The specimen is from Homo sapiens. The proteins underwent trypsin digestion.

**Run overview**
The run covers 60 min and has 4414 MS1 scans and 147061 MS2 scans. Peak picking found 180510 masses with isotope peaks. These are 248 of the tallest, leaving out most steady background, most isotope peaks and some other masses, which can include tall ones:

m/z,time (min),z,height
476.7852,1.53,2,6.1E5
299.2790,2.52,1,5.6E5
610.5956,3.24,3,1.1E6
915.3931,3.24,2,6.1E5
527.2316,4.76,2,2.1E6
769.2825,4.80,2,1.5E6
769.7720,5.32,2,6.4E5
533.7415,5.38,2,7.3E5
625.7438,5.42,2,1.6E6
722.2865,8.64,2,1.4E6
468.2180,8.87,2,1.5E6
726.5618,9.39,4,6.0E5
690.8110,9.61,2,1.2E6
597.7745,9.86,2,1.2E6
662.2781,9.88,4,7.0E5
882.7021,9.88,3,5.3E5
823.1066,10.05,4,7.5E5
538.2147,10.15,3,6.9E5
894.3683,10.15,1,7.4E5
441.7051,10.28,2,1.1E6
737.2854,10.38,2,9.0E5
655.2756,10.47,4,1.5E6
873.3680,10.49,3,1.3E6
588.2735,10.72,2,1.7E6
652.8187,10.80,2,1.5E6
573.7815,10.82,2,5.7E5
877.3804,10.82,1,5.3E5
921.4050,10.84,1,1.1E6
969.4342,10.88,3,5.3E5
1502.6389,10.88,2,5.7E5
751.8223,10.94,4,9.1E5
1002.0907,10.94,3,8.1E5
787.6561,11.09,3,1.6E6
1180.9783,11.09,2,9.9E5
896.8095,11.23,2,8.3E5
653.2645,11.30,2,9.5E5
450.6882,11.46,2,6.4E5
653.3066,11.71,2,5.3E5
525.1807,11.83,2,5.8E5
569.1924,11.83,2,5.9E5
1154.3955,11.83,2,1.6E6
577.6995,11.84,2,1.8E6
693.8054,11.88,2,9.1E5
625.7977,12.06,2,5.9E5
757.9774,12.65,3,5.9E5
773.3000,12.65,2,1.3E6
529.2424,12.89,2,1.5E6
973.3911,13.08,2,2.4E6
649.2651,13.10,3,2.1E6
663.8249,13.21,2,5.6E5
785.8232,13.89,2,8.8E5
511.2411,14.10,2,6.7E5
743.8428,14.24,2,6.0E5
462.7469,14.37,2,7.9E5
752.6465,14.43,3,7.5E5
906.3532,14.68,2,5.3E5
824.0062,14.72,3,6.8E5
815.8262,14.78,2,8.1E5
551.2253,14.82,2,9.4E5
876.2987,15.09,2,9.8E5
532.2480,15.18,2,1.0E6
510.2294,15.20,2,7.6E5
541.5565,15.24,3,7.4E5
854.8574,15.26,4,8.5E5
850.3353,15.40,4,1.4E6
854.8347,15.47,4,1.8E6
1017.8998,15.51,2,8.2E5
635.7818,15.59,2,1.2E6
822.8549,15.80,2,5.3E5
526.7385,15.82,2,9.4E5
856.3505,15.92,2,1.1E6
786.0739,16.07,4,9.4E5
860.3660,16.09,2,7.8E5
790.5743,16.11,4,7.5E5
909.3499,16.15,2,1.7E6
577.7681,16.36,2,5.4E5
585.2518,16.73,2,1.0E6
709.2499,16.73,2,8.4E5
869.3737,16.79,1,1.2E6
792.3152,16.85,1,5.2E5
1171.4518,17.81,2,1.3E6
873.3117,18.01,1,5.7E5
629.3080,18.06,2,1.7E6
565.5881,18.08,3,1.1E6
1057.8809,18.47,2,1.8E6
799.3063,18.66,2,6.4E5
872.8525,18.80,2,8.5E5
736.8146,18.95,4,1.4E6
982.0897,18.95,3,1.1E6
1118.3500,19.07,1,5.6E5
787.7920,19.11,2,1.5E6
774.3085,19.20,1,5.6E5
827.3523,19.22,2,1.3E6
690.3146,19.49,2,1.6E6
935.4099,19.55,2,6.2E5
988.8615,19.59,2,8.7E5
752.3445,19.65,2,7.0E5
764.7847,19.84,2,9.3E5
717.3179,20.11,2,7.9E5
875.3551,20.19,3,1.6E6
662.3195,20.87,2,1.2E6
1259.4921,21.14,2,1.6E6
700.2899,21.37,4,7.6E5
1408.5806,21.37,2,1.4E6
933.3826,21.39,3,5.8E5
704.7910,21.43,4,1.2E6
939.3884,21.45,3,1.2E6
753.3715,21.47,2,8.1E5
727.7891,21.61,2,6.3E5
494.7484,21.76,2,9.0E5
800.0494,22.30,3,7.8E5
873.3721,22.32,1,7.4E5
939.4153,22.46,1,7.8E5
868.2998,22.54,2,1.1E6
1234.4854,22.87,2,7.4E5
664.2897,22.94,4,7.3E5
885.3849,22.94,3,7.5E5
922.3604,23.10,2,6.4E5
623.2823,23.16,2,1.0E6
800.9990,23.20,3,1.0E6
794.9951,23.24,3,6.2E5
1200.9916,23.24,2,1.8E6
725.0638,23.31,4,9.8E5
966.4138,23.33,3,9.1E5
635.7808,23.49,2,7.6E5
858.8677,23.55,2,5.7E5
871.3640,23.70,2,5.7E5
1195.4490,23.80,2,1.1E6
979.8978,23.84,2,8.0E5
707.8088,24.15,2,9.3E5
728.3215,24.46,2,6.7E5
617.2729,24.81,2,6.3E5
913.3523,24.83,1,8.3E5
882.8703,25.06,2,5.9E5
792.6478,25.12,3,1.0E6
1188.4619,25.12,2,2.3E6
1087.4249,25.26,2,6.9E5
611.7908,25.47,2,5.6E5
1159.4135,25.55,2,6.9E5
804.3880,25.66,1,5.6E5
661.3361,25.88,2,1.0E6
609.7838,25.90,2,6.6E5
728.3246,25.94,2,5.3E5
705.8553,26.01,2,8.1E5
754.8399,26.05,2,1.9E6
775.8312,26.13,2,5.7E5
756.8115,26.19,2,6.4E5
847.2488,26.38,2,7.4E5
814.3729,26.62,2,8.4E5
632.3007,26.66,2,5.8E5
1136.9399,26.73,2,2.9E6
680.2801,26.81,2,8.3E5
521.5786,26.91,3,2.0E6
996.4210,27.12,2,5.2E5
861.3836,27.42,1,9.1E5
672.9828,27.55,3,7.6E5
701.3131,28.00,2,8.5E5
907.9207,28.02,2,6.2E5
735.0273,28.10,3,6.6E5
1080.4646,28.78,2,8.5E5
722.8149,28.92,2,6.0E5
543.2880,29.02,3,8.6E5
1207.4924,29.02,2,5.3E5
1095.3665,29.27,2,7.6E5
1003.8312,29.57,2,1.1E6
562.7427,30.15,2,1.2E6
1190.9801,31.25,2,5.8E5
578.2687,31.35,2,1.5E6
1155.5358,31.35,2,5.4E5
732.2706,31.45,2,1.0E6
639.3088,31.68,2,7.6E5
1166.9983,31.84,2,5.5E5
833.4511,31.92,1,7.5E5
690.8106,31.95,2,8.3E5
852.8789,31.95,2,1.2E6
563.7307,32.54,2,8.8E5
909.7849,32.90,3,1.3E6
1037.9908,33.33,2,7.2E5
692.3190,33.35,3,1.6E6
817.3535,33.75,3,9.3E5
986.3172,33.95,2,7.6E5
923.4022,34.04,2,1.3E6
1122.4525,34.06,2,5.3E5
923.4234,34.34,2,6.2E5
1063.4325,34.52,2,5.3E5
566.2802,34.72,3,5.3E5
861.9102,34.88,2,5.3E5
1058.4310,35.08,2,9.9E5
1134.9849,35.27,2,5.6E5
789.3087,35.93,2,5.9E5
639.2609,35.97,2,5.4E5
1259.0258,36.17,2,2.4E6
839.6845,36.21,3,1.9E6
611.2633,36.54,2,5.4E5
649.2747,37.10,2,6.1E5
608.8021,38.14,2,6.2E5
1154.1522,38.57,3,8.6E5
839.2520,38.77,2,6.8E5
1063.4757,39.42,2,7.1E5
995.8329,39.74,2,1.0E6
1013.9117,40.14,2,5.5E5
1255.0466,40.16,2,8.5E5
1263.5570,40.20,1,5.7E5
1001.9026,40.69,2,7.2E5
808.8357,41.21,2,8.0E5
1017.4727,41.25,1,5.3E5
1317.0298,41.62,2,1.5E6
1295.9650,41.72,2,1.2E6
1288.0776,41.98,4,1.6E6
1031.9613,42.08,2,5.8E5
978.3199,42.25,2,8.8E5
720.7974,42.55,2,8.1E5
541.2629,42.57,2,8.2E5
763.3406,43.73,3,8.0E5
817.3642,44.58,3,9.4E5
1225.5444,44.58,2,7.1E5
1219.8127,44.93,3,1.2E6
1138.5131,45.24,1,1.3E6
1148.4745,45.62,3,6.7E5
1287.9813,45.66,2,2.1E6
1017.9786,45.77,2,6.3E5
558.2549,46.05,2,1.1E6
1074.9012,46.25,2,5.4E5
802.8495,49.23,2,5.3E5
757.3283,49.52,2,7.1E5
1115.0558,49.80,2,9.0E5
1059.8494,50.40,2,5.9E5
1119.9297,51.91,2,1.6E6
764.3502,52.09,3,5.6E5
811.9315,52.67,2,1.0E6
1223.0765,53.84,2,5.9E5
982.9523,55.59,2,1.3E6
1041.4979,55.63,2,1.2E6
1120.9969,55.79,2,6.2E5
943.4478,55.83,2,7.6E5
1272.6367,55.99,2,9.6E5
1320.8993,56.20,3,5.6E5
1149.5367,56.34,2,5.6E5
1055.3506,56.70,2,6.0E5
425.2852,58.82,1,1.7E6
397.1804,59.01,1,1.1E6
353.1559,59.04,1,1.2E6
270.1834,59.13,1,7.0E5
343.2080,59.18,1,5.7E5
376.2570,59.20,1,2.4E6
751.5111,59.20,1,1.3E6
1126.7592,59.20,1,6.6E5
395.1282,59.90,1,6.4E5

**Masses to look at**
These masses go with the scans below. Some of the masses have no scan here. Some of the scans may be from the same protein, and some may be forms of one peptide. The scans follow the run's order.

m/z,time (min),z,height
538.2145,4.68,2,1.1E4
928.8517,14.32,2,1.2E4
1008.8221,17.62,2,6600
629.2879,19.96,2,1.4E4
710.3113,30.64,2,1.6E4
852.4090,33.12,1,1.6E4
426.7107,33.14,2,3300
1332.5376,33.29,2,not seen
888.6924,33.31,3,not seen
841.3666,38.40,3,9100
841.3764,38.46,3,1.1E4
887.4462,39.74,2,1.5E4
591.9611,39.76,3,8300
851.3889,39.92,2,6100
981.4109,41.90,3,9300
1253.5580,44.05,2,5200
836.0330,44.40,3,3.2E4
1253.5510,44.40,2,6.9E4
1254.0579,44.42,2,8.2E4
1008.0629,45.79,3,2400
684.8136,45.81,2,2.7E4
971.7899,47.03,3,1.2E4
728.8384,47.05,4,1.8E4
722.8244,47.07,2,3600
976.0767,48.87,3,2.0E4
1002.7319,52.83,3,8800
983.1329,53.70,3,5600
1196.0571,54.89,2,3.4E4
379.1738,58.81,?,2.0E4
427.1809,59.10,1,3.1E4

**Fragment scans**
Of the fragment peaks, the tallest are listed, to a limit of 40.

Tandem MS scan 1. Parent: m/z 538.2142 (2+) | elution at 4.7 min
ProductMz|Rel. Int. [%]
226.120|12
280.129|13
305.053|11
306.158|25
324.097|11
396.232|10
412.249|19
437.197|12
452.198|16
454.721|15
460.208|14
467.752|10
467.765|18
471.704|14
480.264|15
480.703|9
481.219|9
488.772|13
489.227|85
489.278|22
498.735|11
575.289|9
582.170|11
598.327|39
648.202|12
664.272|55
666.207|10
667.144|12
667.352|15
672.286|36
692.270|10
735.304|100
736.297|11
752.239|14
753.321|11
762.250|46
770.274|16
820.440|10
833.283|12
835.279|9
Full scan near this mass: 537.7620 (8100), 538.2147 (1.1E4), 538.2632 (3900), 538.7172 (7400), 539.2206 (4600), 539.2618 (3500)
Marked peaks: y2 +MR (306.158) | y6 (762.250) | y7 +A (833.283) | b7 (770.274) | y6-H3PO4 (664.272) | y7-H3PO4 (735.304) | b2-NH3 (226.120) | b7-H3PO4 (672.286) | precursor-H3PO4^2 (489.227)
Suggested sequence: NKASS[Phospho]SDMR [less likely]; else NKASSS[Phospho]DMR [less likely]; else NKAS[Phospho]SSDMR [less likely]
Localization is not certain.

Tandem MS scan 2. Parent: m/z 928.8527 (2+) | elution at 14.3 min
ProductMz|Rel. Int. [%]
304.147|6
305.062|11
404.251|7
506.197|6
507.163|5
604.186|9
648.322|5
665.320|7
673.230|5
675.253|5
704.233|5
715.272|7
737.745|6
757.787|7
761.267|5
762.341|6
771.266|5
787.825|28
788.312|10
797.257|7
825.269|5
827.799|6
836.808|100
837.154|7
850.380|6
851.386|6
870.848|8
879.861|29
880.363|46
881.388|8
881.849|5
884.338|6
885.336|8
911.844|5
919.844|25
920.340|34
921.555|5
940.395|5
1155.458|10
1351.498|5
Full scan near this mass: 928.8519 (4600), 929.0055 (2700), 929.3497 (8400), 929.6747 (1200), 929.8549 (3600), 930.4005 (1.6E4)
Marked peaks: y4 (404.251) | y6 +ED (648.322) | y8 +SD (850.380) | y15^2 (836.808) | y16^2 +P (885.336) | b5 (604.186) | y15-H3PO4^2 (787.825) | y15-H2O^2 (827.799) | b5-H3PO4 (506.197) | b15-H2O^2 (797.257) | precursor-H3PO4^2 (879.861) | precursor-H2O^2 (919.844) | precursor-NH3^2 (920.340) | int(HS[Phospho]) (305.062) | y8 iso1 (851.386) | precursor-H3PO4^2 iso1 (880.363)
Suggested sequence: SPHS[Phospho]DVGC[Carbamidomethyl]SSDEDGTVK [about even]; else SPHSDVGC[Carbamidomethyl]S[Phospho]SDEDGTVK [less likely]; else S[Phospho]PHSDVGC[Carbamidomethyl]SSDEDGTVK [less likely]
Localization is not certain.

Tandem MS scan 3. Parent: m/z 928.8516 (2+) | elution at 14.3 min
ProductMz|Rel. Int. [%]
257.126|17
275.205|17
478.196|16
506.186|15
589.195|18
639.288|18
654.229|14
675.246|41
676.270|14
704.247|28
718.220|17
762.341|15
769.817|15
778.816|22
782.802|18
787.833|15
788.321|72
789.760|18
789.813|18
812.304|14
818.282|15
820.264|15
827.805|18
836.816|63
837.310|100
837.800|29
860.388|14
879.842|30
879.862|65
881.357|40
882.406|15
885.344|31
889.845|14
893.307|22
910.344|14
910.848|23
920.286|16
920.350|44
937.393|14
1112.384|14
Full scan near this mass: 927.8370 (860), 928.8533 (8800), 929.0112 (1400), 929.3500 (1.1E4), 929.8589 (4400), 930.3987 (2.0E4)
Marked peaks: y9 (937.393) | y15^2 (836.816) | y16^2 +P (885.344) | b8 (920.286) | y13-NH3^2 (676.270) | y15-H3PO4^2 (787.833) | y15-H2O^2 (827.805) | b13-H2O^2 (718.220) | precursor-H3PO4^2 (879.862) | precursor-NH3^2 (920.350)
Suggested sequence: SPHS[Phospho]DVGC[Carbamidomethyl]SSDEDGTVK [less likely]; else S[Phospho]PHSDVGC[Carbamidomethyl]SSDEDGTVK [less likely]; else SPHSDVGC[Carbamidomethyl]SS[Phospho]DEDGTVK [less likely]; else SPHSDVGC[Carbamidomethyl]S[Phospho]SDEDGTVK [less likely]
Localization is not certain.

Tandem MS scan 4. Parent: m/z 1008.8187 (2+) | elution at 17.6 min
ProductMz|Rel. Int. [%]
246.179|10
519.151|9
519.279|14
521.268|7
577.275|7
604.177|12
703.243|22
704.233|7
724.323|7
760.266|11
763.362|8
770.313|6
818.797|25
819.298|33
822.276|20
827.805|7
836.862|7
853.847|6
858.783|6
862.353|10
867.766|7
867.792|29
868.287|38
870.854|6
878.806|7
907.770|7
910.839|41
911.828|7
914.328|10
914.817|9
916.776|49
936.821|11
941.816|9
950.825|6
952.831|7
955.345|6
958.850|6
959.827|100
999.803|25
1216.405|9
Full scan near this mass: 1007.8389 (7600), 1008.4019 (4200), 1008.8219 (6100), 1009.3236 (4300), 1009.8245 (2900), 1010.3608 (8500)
Marked peaks: y2 +VK (246.179) | y5 +DGT (519.279) | y7 +DE (763.362) | b5 (604.177) | b6 +V (703.243) | b7 +G (760.266) | y11-H3PO4 (1216.405) | y15-H3PO4^2 (827.805) | y15-H2O^2 (867.792) | y15-NH3^2 (868.287) | precursor-H3PO4^2 (959.827) | precursor-H2O^2 (999.803)
Suggested sequence: S[Phospho]PHSDVGC[Carbamidomethyl]S[Phospho]S[Phospho]DEDGTVK [about even]; else SPHS[Phospho]DVGC[Carbamidomethyl]S[Phospho]S[Phospho]DEDGTVK [less likely]
Localization is not certain.

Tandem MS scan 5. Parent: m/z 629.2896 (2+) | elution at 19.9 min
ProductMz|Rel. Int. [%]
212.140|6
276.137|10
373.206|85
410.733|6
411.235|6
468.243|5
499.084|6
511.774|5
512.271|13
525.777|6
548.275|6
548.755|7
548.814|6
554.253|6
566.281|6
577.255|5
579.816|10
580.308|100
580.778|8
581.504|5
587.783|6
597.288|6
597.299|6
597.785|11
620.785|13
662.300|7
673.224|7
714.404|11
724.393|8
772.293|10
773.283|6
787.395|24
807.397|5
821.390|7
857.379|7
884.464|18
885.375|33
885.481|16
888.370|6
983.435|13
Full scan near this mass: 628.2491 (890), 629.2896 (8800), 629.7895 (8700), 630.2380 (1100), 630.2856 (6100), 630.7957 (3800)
Marked peaks: y3 +PEK (373.206) | y6 +EVL (714.404) | b2 +M[Oxidation]K (276.137) | b5 +S[Phospho]TE (673.224) | b6 +V (772.293) | b7 +L (885.375) | b2-CH4SO (212.140) | b7-H3PO4 (787.395) | a7 (857.379) | precursor-H3PO4^2 (580.308) | precursor-NH3^2 (620.785)
Suggested sequence: M[Oxidation]KS[Phospho]TEVLPEK [more likely than not]; else M[Oxidation]KST[Phospho]EVLPEK [less likely]
Localization is not certain.

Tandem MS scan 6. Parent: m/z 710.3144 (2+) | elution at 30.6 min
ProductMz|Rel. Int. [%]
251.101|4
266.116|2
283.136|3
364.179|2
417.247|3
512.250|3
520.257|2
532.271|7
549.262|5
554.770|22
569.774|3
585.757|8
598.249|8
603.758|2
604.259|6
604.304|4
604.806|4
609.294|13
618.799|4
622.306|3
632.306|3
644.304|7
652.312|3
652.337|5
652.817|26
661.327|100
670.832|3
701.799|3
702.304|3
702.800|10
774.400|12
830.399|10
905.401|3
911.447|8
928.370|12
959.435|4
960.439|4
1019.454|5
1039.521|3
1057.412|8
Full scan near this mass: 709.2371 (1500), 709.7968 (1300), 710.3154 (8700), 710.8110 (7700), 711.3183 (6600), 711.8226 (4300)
Marked peaks: y3 +LER (417.247) | y4 +D (532.271) | y5 +E (661.327) | y6 +L (774.400) | y7 +H (911.447) | y8 +Q (1039.521) | y8^2 (520.257) | y9^2 +S[Phospho] (603.758) | y9-H3PO4^2 (554.770) | y10-H3PO4^2 (604.304) | b3-H3PO4 (283.136) | b8-H3PO4 (905.401) | precursor-NH3^2 (701.799) | y10-H3PO4^2 iso1 (604.806) | precursor-NH3^2 iso1 (702.304)
Suggested sequence: NVS[Phospho]QHLEDLER [almost certain]

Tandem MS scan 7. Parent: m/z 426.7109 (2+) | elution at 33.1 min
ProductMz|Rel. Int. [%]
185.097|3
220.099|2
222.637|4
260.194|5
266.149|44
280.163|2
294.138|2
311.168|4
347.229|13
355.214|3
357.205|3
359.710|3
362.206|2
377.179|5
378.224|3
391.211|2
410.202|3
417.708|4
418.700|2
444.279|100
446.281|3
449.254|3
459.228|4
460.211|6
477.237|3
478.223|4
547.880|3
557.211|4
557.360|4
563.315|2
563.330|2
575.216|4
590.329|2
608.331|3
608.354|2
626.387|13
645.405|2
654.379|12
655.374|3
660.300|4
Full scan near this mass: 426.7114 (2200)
Marked peaks: y2 +LK (260.194) | y3 +S (347.229) | y4 +P (444.279) | y5 +L (557.360) | y6-H3PO4 (626.387) | b3-H3PO4 (311.168) | b5-H2O (575.216) | b6-H3PO4 (608.331) | precursor-H2O^2 (417.708)
Suggested sequence: QS[Phospho]LPSLK [highly likely]

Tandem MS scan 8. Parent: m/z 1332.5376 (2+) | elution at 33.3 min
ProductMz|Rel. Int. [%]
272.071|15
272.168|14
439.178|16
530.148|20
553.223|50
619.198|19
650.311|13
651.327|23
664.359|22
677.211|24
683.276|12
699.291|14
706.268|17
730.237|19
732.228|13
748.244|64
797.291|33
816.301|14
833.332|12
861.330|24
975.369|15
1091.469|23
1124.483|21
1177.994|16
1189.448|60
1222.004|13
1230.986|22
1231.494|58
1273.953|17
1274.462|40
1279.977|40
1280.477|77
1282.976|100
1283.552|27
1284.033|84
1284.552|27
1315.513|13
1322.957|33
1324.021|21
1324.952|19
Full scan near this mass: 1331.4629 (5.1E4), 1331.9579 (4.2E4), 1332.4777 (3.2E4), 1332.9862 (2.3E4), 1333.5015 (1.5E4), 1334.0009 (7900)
Marked peaks: y2 +PR (272.168) | y9 (1189.448) | b5 (677.211) | b6 +A (748.244) | b7 +I (861.330) | b8 +N (975.369) | y6-H2O (816.301) | y9-H3PO4 (1091.469) | b2-H2O (272.071) | b4-H2O (530.148) | b6-H2O (730.237) | a7 (833.332) | precursor-H3PO4^2 (1283.552) | precursor-NH3^2 (1324.021)
Suggested sequence: EC[Carbamidomethyl]EEEAINIQSTAPEEEHES[Phospho]PR [highly likely]

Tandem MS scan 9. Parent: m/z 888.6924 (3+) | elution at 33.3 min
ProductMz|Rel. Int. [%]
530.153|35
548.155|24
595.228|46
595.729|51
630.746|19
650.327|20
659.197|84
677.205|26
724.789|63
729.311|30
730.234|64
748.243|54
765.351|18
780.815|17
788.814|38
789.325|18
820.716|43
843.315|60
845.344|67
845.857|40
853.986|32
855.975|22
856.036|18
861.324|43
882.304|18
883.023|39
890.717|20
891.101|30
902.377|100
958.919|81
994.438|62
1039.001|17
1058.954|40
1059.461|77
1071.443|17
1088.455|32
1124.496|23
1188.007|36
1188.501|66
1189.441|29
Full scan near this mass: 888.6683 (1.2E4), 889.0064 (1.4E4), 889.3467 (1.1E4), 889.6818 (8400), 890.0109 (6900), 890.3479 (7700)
Same neutral mass as scan 8, in a different charge state and at about the same time. The peaks in common include scan 8's b5, b6, b7 and y9.
Marked peaks: y9 (1189.441) | y9^2 (595.228) | y10^2 +A (630.746) | y12^2 +ST (724.789) | y13^2 +Q (788.814) | y15^2 +NI (902.377) | y16^2 +I (958.919) | y17^2 +A (994.438) | y18^2 +E (1058.954) | y20^2 +EE (1188.007) | b5 (677.205) | b6 +A (748.243) | b7 +I (861.324) | b9 +NI (1088.455) | b4-H2O (530.153) | b5-H2O (659.197) | b6-H2O (730.234) | b7-H2O (843.315) | precursor-H3PO4^3 (856.036) | precursor-NH3^3 (883.023) | y9^2 iso1 (595.729) | y18^2 iso1 (1059.461) | y20^2 iso1 (1188.501)
Suggested sequence: EC[Carbamidomethyl]EEEAINIQSTAPEEEHES[Phospho]PR [highly likely]

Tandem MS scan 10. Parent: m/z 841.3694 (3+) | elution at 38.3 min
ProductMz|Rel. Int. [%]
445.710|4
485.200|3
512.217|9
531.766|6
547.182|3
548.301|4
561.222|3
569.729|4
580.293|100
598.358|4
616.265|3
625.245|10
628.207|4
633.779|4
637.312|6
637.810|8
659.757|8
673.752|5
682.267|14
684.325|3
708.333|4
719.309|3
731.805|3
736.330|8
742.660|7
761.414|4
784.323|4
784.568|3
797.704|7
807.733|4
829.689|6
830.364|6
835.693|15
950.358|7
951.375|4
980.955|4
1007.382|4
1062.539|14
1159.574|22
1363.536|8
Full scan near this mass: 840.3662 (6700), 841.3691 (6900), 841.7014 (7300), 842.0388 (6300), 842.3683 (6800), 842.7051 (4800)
Marked peaks: y6 (598.358) | y7 +Y (761.414) | y10 +PGM[Oxidation] (1062.539) | y10^2 (531.766) | y11 +P (1159.574) | y11^2 (580.293) | y12^2 +N (637.312) | b5 (628.207) | b9 (950.358) | b10 +G (1007.382) | b13 +NQN (1363.536) | precursor-NH3^3 (835.693) | y12^2 iso1 (637.810)
Suggested sequence: EPGY[Phospho]TPPGAGNQNPPGM[Oxidation]YPVTGPK [more likely than not]; else EPGYT[Phospho]PPGAGNQNPPGM[Oxidation]YPVTGPK [less likely]
Localization is not certain.

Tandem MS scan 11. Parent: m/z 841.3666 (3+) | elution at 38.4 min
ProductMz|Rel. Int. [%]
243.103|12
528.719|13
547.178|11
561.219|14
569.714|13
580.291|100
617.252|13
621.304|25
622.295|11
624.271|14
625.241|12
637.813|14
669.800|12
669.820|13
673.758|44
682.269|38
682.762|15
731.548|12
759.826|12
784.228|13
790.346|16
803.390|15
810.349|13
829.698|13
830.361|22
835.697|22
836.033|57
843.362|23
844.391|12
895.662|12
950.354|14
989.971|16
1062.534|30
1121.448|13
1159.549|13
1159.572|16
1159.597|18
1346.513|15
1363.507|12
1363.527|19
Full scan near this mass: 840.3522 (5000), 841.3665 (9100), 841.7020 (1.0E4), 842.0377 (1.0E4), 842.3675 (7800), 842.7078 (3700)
Marked peaks: y10 (1062.534) | y11 +P (1159.572) | y11^2 (580.291) | b9 (950.354) | b11 +GN (1121.448) | b13 +QN (1363.527) | y20-NH3^2 (989.971) | b13-NH3 (1346.513) | precursor-NH3^3 (835.697) | precursor-NH3^3 iso1 (836.033)
Suggested sequence: EPGY[Phospho]TPPGAGNQNPPGM[Oxidation]YPVTGPK [about even]; else EPGYT[Phospho]PPGAGNQNPPGM[Oxidation]YPVTGPK [less likely]
Localization is not certain.

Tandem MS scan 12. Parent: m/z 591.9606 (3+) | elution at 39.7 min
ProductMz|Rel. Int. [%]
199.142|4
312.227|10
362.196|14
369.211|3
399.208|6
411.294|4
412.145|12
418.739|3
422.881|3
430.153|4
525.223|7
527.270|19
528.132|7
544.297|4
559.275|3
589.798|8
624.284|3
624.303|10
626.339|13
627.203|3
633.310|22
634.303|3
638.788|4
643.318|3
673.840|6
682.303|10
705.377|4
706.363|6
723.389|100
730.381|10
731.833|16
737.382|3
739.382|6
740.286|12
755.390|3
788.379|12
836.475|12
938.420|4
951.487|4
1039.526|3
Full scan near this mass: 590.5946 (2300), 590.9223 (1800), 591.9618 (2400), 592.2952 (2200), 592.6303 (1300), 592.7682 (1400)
Marked peaks: y3 +SHR (399.208) | y4 +Q (527.270) | y5 +V (626.339) | y6 +P (723.389) | y6^2 (362.196) | y7 +I (836.475) | y7^2 (418.739) | y8 +D (951.487) | y11^2 +S[Phospho]AS (638.788) | y12^2 +S (682.303) | y13^2 +V (731.833) | y14^2 +L (788.379) | b2 +VV (199.142) | b3 +L (312.227) | b4 +V (411.294) | b9 (938.420) | y6-H2O (705.377) | y6-NH3 (706.363) | y11-H3PO4^2 (589.798) | y12-H3PO4^2 (633.310) | y14-H3PO4^2 (739.382)
Suggested sequence: VVLVSS[Phospho]ASDIPVQSHR [more likely than not]; else VVLVSSAS[Phospho]DIPVQSHR [less likely]
Localization is not certain.

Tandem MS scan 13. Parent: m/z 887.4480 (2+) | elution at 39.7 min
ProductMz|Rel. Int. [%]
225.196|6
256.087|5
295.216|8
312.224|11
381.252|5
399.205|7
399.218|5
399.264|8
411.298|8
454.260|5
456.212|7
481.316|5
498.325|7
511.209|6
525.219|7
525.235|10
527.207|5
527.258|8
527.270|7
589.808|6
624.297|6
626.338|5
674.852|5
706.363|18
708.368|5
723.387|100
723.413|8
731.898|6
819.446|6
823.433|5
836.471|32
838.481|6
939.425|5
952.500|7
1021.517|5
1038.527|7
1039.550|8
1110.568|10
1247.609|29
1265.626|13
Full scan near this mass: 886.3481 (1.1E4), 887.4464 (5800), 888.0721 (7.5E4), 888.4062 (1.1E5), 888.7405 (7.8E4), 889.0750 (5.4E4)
Marked peaks: y3 +SHR (399.205) | y4 +Q (527.270) | y5 +V (626.338) | y6 +P (723.387) | y7 +I (836.471) | y9 +SD (1038.527) | b3 +VVL (312.224) | b4 +V (411.298) | b5 +S (498.325) | b12 (1247.609) | y6-NH3 (706.363) | y7-NH3 (819.446) | y9-NH3 (1021.517) | y11-H3PO4^2 (589.808) | y12-H3PO4 (1265.626)
Suggested sequence: VVLVSS[Phospho]ASDIPVQSHR [highly likely]; else VVLVS[Phospho]SASDIPVQSHR [less likely]
Localization is not certain.

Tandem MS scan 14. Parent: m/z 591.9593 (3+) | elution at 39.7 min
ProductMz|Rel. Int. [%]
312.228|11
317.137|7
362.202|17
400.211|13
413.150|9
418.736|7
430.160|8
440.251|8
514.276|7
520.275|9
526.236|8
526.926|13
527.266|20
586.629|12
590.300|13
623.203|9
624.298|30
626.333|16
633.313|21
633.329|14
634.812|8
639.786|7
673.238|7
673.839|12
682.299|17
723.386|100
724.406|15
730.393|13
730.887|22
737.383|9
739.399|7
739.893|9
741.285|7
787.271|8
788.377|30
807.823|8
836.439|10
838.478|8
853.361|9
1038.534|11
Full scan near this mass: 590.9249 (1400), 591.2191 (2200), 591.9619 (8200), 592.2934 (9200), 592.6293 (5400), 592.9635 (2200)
The same neutral mass as scan 13, in a different charge state and at about the same time. The peaks in common include that scan's b3, y4, y5, y6 and y9.
Marked peaks: y4 (527.266) | y5 +V (626.333) | y6 +P (723.386) | y6^2 (362.202) | y7^2 +I (418.736) | y9 +SD (1038.534) | y12^2 +SS[Phospho]A (682.299) | y14^2 +LV (788.377) | b3 +VVL (312.228) | y12-H3PO4^2 (633.313) | y14-H3PO4^2 (739.399)
Suggested sequence: VVLVSS[Phospho]ASDIPVQSHR [about even]; else VVLVS[Phospho]SASDIPVQSHR [about even]; else VVLVSSAS[Phospho]DIPVQSHR [less likely]
Localization is not certain.

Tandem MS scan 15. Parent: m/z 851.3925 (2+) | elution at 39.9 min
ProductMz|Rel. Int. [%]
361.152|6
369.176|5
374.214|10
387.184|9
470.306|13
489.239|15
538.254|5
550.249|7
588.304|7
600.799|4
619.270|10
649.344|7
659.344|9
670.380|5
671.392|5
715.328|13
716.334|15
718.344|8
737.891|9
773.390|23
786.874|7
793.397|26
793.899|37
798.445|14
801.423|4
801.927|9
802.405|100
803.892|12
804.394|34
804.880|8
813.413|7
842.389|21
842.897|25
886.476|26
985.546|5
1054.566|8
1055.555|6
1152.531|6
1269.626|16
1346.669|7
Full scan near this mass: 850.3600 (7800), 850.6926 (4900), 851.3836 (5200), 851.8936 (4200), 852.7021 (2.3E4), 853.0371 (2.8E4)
Marked peaks: y3 +QAR (374.214) | y4 +D (489.239) | y5 +V (588.304) | y6 +A (659.344) | y7 +N (773.390) | y8 +L (886.476) | y9 +V (985.546) | y10 +S[Phospho] (1152.531) | y13^2 +KEY (786.874) | b3 +EKE (387.184) | b4 +Y (550.249) | y10-H3PO4 (1054.566) | y12-H3PO4 (1346.669) | y13-H3PO4^2 (737.891) | b3-H2O (369.176) | b5-H3PO4 (619.270) | b6-H3PO4 (718.344) | precursor-H3PO4^2 (802.405) | precursor-H2O^2 (842.389) | precursor-H2O^2 iso1 (842.897)
Suggested sequence: EKEYS[Phospho]VLNAVDQAR [almost certain]

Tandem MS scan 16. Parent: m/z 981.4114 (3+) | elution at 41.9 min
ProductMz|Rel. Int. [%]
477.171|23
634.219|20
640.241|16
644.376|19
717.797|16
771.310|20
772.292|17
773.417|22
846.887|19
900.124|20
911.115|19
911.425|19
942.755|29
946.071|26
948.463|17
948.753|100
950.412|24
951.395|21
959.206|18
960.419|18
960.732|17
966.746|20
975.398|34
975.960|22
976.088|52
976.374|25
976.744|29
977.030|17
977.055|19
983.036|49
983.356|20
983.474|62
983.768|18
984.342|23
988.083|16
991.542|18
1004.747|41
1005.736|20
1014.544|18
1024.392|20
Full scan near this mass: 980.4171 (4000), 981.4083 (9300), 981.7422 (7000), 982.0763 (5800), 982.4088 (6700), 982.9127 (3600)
Marked peaks: y5 (644.376) | y6 +E (773.417) | y8 +QI (1014.544) | y14^2 (846.887) | b5 (634.219) | b9-H3PO4 (1024.392) | b13-H3PO4^2 (772.292) | precursor-H3PO4^3 (948.753) | precursor-H2O^3 (975.398)
Suggested sequence: HLES[Phospho]SDEDEKM[Oxidation]DEESAQIEEVLQR [about even]; else HLESS[Phospho]DEDEKM[Oxidation]DEESAQIEEVLQR [about even]; else HLESSDEDEKM[Oxidation]DEES[Phospho]AQIEEVLQR [less likely]
Localization is not certain.

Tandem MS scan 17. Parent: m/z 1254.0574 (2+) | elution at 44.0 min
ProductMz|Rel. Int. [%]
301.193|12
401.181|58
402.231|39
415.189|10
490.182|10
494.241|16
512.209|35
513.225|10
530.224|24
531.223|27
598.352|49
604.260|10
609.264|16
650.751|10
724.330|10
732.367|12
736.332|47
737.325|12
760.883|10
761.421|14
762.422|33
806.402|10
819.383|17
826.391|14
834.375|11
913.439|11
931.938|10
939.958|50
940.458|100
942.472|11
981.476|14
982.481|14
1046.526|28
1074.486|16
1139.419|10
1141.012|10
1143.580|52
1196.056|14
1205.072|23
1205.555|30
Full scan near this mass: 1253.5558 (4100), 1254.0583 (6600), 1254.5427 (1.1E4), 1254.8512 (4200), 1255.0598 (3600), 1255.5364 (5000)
Marked peaks: y4 (402.231) | y6 +PV (598.352) | y7 +Y (761.421) | y10 +PGM (1046.526) | y11 +P (1143.580) | y19^2 (939.958) | y20-H3PO4^2 (981.476) | b5-H3PO4 (530.224) | b7-H3PO4 (724.330) | b5-H3PO4 iso1 (531.223) | y7 iso1 (762.422) | y19^2 iso1 (940.458)
Suggested sequence: EPGYT[Phospho]PPGAGNQNPPGMYPVTGPK at M+1 [highly likely]

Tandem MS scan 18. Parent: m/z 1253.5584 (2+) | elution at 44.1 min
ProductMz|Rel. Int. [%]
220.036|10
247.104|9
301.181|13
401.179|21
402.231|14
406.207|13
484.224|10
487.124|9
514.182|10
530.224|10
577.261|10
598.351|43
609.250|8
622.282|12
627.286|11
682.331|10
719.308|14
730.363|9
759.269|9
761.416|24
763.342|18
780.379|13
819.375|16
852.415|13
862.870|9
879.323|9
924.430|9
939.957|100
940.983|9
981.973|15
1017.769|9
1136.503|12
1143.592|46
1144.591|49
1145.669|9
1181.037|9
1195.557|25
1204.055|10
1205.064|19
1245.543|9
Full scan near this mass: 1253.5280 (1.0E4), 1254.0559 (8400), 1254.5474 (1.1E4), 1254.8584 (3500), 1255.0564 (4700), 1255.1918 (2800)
Marked peaks: y3 +GPK (301.181) | y4 +T (402.231) | y6 +PV (598.351) | y7 +Y (761.416) | y11 (1143.592) | y19^2 (939.957) | b8 (879.323) | b5-H3PO4 (530.224) | y11 iso1 (1144.591)
Suggested sequence: EPGYT[Phospho]PPGAGNQNPPGMYPVTGPK [highly likely]

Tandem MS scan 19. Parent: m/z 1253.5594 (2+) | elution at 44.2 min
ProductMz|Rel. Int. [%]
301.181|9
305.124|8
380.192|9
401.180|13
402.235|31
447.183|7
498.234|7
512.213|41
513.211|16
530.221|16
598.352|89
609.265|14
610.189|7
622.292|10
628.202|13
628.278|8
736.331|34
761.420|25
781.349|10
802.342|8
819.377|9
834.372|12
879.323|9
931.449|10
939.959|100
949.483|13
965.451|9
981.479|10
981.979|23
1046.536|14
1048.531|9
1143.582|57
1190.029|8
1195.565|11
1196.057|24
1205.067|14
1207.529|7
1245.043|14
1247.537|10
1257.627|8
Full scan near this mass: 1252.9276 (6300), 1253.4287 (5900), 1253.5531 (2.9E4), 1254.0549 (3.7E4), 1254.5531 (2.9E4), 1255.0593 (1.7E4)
The same precursor as scan 18 and at about the same time. Shared peaks include that scan's b8, y4, y6, y7, y11 and y19^2.
Marked peaks: y4 (402.235) | y6 +PV (598.352) | y7 +Y (761.420) | y9 +GM (949.483) | y10 +P (1046.536) | y11 +P (1143.582) | y12 +N (1257.627) | y19^2 (939.959) | b4 (447.183) | b5 +T[Phospho] (628.202) | b8 +PPG (879.323) | y19-NH3^2 (931.449) | y20-H3PO4^2 (981.479) | b5-H3PO4 (530.221) | b5-H2O (610.189) | b8-H3PO4 (781.349) | precursor-NH3^2 (1245.043) | int(PPGAG) (380.192)
Suggested sequence: EPGYT[Phospho]PPGAGNQNPPGMYPVTGPK [highly likely]

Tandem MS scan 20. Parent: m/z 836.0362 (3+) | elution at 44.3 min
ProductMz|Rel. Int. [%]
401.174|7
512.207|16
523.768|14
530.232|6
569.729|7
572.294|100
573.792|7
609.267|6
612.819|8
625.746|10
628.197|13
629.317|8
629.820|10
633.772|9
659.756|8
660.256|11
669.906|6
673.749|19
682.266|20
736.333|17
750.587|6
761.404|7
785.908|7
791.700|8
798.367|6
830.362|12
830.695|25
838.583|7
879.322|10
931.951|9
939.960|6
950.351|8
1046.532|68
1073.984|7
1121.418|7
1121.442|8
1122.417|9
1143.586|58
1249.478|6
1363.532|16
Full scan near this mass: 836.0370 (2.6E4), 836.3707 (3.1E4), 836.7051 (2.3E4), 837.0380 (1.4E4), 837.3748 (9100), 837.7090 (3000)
The same neutral mass as scan 18, in a different charge state and at about the same time. A modification may sit on another residue here, which would move the fragments between the two sites. Shared peaks include scan 18's b8, y7, y11 and y19^2.
Marked peaks: y7 (761.404) | y10 +PGM (1046.532) | y10^2 (523.768) | y11 +P (1143.586) | y11^2 (572.294) | y12^2 +N (629.317) | y19^2 (939.960) | b5 (628.197) | b8 +PPG (879.322) | b9 +A (950.351) | b11 +GN (1121.418) | b12 +Q (1249.478) | b13 +N (1363.532) | precursor-NH3^3 (830.362) | y12^2 iso1 (629.820) | precursor-NH3^3 iso1 (830.695) | b11 iso1 (1122.417)
Suggested sequence: EPGY[Phospho]TPPGAGNQNPPGMYPVTGPK [highly likely]

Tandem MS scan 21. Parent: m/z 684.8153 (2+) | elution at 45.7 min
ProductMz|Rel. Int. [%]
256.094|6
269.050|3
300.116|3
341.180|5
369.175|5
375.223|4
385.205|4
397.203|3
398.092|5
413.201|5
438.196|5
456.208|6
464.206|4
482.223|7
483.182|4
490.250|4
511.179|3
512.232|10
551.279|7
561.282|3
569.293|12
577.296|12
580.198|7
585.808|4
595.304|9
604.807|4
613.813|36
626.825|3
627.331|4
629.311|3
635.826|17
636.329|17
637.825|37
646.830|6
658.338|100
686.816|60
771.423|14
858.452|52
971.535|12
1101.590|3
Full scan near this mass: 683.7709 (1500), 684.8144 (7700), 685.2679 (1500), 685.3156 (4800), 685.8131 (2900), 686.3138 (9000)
Marked peaks: y3 +LDK (375.223) | y4 +D (490.250) | y5 +A (561.282) | y6 +P (658.338) | y7 +I (771.423) | y8 +S (858.452) | y9 +I (971.535) | b2 +TS[Phospho] (269.050) | b3 +E (398.092) | b4 +I (511.179) | b3-H3PO4 (300.116) | b4-H3PO4 (413.201) | b5-H2O (580.198) | a4 (483.182) | precursor-H3PO4^2 (635.826) | int(IPAD) (397.203) | int(PADLD) (512.232) | precursor-H3PO4^2 iso1 (636.329)
Suggested sequence: TS[Phospho]EISIPADLDK [more likely than not]; else T[Phospho]SEISIPADLDK [less likely]
Localization is not certain.

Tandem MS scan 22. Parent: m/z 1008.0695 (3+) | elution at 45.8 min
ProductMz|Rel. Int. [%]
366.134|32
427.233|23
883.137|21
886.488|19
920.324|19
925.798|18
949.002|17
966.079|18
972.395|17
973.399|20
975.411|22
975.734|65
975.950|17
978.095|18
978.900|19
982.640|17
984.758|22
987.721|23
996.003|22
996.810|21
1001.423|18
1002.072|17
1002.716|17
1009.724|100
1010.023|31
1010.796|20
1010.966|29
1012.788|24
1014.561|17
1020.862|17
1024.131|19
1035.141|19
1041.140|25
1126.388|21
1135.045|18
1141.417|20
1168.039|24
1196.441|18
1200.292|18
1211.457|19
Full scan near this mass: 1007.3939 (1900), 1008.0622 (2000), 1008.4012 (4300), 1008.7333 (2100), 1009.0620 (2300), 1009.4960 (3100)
Marked peaks: y7 (886.488) | y8 +Q (1014.561) | b15-H3PO4^2 (920.324) | precursor-H3PO4^3 (975.411) | precursor-H2O^3 (1002.072)
Suggested sequence: HLES[Phospho]SDEDEKM[Oxidation]DEES[Phospho]AQIEEVLQR [less likely]; else HLESS[Phospho]DEDEKM[Oxidation]DEES[Phospho]AQIEEVLQR [less likely]; else HLES[Phospho]S[Phospho]DEDEKM[Oxidation]DEESAQIEEVLQR [less likely]
Localization is not certain.

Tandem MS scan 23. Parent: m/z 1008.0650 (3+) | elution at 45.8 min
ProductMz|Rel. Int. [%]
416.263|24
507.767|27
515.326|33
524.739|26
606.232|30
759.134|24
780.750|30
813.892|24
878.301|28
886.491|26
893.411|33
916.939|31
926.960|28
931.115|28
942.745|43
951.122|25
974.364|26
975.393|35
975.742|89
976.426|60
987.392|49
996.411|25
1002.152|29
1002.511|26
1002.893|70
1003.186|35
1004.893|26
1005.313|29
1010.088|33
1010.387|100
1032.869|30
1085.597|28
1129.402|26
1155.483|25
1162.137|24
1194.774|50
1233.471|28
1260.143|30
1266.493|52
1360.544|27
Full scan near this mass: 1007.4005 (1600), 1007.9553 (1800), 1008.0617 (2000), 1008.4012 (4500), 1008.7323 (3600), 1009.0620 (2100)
Marked peaks: y3 +LQR (416.263) | y4 +V (515.326) | y7 +IEE (886.491) | y9 +AQ (1085.597) | b7 (878.301) | precursor-H3PO4^3 (975.393)
Suggested sequence: HLES[Phospho]SDEDEKM[Oxidation]DEES[Phospho]AQIEEVLQR [less likely]; else HLESS[Phospho]DEDEKM[Oxidation]DEES[Phospho]AQIEEVLQR [less likely]
Localization is not certain.

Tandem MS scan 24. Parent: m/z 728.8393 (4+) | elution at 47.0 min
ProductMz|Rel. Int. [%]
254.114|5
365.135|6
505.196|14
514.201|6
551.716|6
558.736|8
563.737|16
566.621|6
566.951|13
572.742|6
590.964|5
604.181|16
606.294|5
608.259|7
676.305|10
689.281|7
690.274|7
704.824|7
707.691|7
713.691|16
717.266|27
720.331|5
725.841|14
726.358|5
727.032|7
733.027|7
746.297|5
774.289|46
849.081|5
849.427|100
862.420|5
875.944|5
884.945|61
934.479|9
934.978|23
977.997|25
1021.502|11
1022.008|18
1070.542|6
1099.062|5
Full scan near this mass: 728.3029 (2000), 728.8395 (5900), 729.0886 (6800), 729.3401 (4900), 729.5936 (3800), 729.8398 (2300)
Marked peaks: y14^2 (849.427) | y14^3 (566.621) | y15^2 +A (884.945) | y16^2 +V (934.479) | y17^2 +S (977.997) | y18^2 +S (1021.502) | y19^3 +P (713.691) | b6 (604.181) | b7 +L (717.266) | b8 +G (774.289) | b12^2 (572.742) | b13^2 +A (608.259) | y15-H2O^2 (875.944) | b8-H3PO4 (676.305) | b11-H2O^2 (514.201) | b12-H2O^2 (563.737) | a8 (746.297) | y18^2 iso1 (1022.008)
Suggested sequence: GGHS[Phospho]GQLGPSSVAPSFRPEDELEHLTK [highly likely]

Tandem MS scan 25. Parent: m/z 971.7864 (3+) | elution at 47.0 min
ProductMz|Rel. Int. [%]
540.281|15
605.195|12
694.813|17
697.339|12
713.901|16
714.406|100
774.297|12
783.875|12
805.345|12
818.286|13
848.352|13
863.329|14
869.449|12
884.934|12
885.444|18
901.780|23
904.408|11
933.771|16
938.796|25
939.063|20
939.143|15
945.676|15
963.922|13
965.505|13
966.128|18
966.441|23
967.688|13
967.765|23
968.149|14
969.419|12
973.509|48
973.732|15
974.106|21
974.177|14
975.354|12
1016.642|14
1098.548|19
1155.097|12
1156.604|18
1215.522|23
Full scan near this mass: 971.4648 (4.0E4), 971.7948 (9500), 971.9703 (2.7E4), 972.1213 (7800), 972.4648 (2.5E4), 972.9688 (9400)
Marked peaks: y20^2 (1098.548) | y21^2 +L (1155.097) | b8 (774.297) | b13 (1215.522) | precursor-H3PO4^3 (938.796)
Suggested sequence: GGHS[Phospho]GQLGPSSVAPSFRPEDELEHLTK at M+1 [about even]

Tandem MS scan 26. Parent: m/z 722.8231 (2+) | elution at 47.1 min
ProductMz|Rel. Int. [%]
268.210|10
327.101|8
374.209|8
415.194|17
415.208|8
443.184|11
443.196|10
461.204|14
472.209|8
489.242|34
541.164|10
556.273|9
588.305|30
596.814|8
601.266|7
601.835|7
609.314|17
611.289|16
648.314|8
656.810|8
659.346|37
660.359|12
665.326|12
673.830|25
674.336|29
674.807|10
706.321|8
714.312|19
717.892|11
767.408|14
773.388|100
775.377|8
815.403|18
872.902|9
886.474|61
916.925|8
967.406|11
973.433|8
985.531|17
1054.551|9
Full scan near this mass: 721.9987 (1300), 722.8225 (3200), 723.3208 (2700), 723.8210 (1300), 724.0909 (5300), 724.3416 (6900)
Compared with scan 15, the neutral mass is about 257.14 Da lighter. Shared peaks include that scan's y3, y4, y5, y6, y7, y8 and y9.
Marked peaks: y3 +QAR (374.209) | y4 +D (489.242) | y5 +V (588.305) | y6 +A (659.346) | y7 +N (773.388) | y8 +L (886.474) | y9 +V (985.531) | y4-NH3 (472.209) | y10-H3PO4 (1054.551) | y11-H3PO4^2 (609.314) | b4-H3PO4 (461.204) | b4-H2O (541.164) | precursor-H3PO4^2 (673.830) | precursor-NH3^2 (714.312) | precursor-H3PO4^2 iso1 (674.336)
Suggested sequence: EYS[Phospho]VLNAVDQAR [almost certain]

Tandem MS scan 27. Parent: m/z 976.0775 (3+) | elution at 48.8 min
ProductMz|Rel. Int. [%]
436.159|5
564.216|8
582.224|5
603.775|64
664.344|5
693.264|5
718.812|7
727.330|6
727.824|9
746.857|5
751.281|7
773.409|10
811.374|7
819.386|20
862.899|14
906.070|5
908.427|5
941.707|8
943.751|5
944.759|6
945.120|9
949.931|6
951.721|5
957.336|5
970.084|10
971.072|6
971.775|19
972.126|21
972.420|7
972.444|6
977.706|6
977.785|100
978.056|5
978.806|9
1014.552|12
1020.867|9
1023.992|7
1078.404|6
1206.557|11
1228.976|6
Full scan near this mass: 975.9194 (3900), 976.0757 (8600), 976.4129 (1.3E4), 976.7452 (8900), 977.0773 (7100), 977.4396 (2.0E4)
Marked peaks: y6 (773.409) | y8 +QI (1014.552) | b17^2 (1020.867) | precursor-H2O^3 (970.084)
Suggested sequence: HLESSDEDEKMDEES[Phospho]AQIEEVLQR [less likely]; else HLES[Phospho]SDEDEKMDEESAQIEEVLQR [less likely]; else HLESS[Phospho]DEDEKMDEESAQIEEVLQR [less likely]
Localization is not certain.

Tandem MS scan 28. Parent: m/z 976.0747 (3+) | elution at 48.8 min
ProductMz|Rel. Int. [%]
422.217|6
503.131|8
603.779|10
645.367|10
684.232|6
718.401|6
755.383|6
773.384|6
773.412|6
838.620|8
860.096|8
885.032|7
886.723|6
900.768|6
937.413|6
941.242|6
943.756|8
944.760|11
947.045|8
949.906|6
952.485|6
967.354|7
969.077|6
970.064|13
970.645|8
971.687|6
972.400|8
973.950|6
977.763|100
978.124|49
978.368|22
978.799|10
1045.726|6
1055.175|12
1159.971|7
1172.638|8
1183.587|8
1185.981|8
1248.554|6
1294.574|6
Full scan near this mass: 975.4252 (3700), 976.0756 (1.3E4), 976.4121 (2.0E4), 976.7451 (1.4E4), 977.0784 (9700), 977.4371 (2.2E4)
Marked peaks: y6 (773.412) | y10 (1172.638) | y13^2 +DEE (773.384) | precursor-H2O^3 (970.064)
Suggested sequence: HLES[Phospho]SDEDEKMDEESAQIEEVLQR [less likely]; else HLESS[Phospho]DEDEKMDEESAQIEEVLQR [less likely]; else HLESSDEDEKMDEES[Phospho]AQIEEVLQR [less likely]
Localization is not certain.

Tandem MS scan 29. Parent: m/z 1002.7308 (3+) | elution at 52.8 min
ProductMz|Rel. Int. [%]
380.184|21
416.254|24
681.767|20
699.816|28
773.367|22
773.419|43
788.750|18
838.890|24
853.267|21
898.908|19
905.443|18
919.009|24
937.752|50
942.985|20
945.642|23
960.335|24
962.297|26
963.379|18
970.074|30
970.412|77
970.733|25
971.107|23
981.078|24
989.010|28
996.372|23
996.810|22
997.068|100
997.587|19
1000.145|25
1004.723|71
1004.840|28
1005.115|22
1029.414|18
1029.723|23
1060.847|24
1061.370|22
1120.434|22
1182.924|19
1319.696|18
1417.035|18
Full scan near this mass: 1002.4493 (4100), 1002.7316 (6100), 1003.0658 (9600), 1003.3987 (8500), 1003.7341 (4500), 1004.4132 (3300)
Marked peaks: y3 +LQR (416.254) | y6 +EEV (773.419) | y13^2 (773.367) | y14^2 +M (838.890) | b3 +HLE (380.184) | b12^2 (788.750) | b13^2 +E (853.267) | b16^2 +ESA (996.810) | b17^2 +Q (1060.847) | precursor-H3PO4^3 (970.074) | precursor-NH3^3 (997.068) | precursor-H3PO4^3 iso1 (970.412)
Suggested sequence: HLES[Phospho]S[Phospho]DEDEKMDEESAQIEEVLQR [more likely than not]; else HLES[Phospho]SDEDEKMDEES[Phospho]AQIEEVLQR [less likely]; else HLESS[Phospho]DEDEKMDEES[Phospho]AQIEEVLQR [less likely]
Localization is not certain.

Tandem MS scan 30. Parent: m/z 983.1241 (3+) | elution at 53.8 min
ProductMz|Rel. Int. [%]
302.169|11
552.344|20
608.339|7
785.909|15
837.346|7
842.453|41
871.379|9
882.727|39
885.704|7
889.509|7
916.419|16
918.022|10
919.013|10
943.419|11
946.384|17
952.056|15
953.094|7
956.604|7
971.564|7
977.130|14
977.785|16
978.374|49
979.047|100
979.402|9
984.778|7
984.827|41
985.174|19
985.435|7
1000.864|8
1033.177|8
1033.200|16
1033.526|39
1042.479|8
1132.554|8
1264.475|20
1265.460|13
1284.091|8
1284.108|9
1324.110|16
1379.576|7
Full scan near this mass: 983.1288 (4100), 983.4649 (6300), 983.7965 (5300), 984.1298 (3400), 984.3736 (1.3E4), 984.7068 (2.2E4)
Marked peaks: y7 (871.379) | y10 +PES[Phospho] (1264.475) | b5 (552.344) | b9 (971.564) | b14^2 (785.909) | b15^2 +I (842.453) | b22^2 (1284.108) | precursor-H2O^3 (977.130)
Suggested sequence: KPQVVPPPQQNDLEIPES[Phospho]PTYENFT [highly likely]; else KPQVVPPPQQNDLEIPESPTY[Phospho]ENFT [less likely]
Localization is not certain.

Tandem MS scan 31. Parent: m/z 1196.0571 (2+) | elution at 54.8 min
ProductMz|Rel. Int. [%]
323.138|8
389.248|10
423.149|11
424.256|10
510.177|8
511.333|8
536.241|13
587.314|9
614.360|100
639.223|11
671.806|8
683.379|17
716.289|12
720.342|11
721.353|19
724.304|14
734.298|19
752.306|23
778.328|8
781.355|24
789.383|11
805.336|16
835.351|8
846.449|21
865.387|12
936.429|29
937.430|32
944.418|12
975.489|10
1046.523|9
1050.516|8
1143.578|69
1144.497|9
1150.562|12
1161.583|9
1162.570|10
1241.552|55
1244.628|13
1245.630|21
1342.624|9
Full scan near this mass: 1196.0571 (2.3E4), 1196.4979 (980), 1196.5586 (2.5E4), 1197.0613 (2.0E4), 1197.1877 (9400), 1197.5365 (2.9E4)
Marked peaks: y3 +LTR (389.248) | y5 +PQ (614.360) | y6 +S[Phospho] (781.355) | y7 +Y (944.418) | y9 +AE (1144.497) | y10 +P (1241.552) | y11 +T (1342.624) | y11^2 (671.806) | b7 (720.342) | b9 +SE (936.429) | b11 +LT (1150.562) | y6-H3PO4 (683.379) | y7-H3PO4 (846.449) | y8-H3PO4 (975.489) | y9-H3PO4 (1046.523) | y10-H3PO4 (1143.578) | y11-H3PO4 (1244.628) | b5-H2O (424.256) | b6-H2O (587.314) | b8-H2O (789.383) | int(GSYD) (423.149) | b9 iso1 (937.430)
Suggested sequence: AILGSYDSELTPAEYS[Phospho]PQLTR [almost certain]

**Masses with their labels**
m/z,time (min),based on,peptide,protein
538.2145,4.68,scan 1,NKASS[Phospho]SDMR (site uncertain),UTRN
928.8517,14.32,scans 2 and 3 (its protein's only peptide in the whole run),SPHS[Phospho]DVGC[Carbamidomethyl]SSDEDGTVK (site uncertain),ROR1 (rests on one peptide)
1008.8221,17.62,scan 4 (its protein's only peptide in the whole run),S[Phospho]PHSDVGC[Carbamidomethyl]S[Phospho]S[Phospho]DEDGTVK (only a guess),"ROR1, if the peptide is right (rests on one peptide)"
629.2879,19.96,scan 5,M[Oxidation]KS[Phospho]TEVLPEK (site uncertain),UTRN
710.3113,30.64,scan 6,NVS[Phospho]QHLEDLER,UTRN
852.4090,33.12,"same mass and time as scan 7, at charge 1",QS[Phospho]LPSLK,UTRN
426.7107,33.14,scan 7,QS[Phospho]LPSLK,UTRN
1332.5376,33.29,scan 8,EC[Carbamidomethyl]EEEAINIQSTAPEEEHES[Phospho]PR,UTRN
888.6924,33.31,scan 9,EC[Carbamidomethyl]EEEAINIQSTAPEEEHES[Phospho]PR,UTRN
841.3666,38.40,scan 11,EPGY[Phospho]TPPGAGNQNPPGM[Oxidation]YPVTGPK (only a guess),"LPP, if the peptide is right"
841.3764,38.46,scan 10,EPGY[Phospho]TPPGAGNQNPPGM[Oxidation]YPVTGPK (site uncertain),LPP
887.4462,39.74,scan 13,VVLVSS[Phospho]ASDIPVQSHR (site uncertain),UTRN
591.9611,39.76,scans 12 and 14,VVLVSS[Phospho]ASDIPVQSHR (site uncertain),UTRN
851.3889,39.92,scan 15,EKEYS[Phospho]VLNAVDQAR,UTRN
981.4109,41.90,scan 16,HLES[Phospho]SDEDEKM[Oxidation]DEESAQIEEVLQR (site uncertain),UTRN
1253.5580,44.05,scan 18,EPGYT[Phospho]PPGAGNQNPPGMYPVTGPK,LPP
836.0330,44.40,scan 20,EPGY[Phospho]TPPGAGNQNPPGMYPVTGPK,LPP
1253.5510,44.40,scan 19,EPGYT[Phospho]PPGAGNQNPPGMYPVTGPK,LPP
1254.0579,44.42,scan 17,EPGYT[Phospho]PPGAGNQNPPGMYPVTGPK at M+1,LPP
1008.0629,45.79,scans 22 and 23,HLES[Phospho]SDEDEKM[Oxidation]DEES[Phospho]AQIEEVLQR (only a guess),"UTRN, if the peptide is right"
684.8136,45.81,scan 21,TS[Phospho]EISIPADLDK (site uncertain),UTRN
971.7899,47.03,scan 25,GGHS[Phospho]GQLGPSSVAPSFRPEDELEHLTK at M+1 (uncertain),"LPP, if the peptide is right"
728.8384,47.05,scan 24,GGHS[Phospho]GQLGPSSVAPSFRPEDELEHLTK,LPP
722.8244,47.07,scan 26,EYS[Phospho]VLNAVDQAR,UTRN
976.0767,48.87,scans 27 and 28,HLESSDEDEKMDEES[Phospho]AQIEEVLQR (only a guess),"UTRN, if the peptide is right"
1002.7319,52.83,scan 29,HLES[Phospho]S[Phospho]DEDEKMDEESAQIEEVLQR (site uncertain),UTRN
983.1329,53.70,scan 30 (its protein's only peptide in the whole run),KPQVVPPPQQNDLEIPES[Phospho]PTYENFT (site uncertain),LY9 (rests on one peptide)
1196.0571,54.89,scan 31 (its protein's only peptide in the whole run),AILGSYDSELTPAEYS[Phospho]PQLTR,MAD1L1 (rests on one peptide)
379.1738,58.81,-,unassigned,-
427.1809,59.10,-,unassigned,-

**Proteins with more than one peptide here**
- Scans 1, 5, 6, 7, 8, 9, 12, 13, 14, 15, 16, 21, 26 and 29: 10 peptides of Utrophin (UTRN, P46939). These scans cover residues 276-297, 782-792, 832-838, 1256-1265, 1792-1815, 2206-2233, 2295-2303 and 2611-2624 of its 3433 residues. Scans 22, 23, 27 and 28 may belong here too.
- Scans 10, 17, 18, 19, 20 and 24: 2 peptides of Lipoma-preferred partner (LPP, Q93052). These scans cover residues 329-352 and 372-398 of its 612 residues. Scans 11 and 25 may belong here too.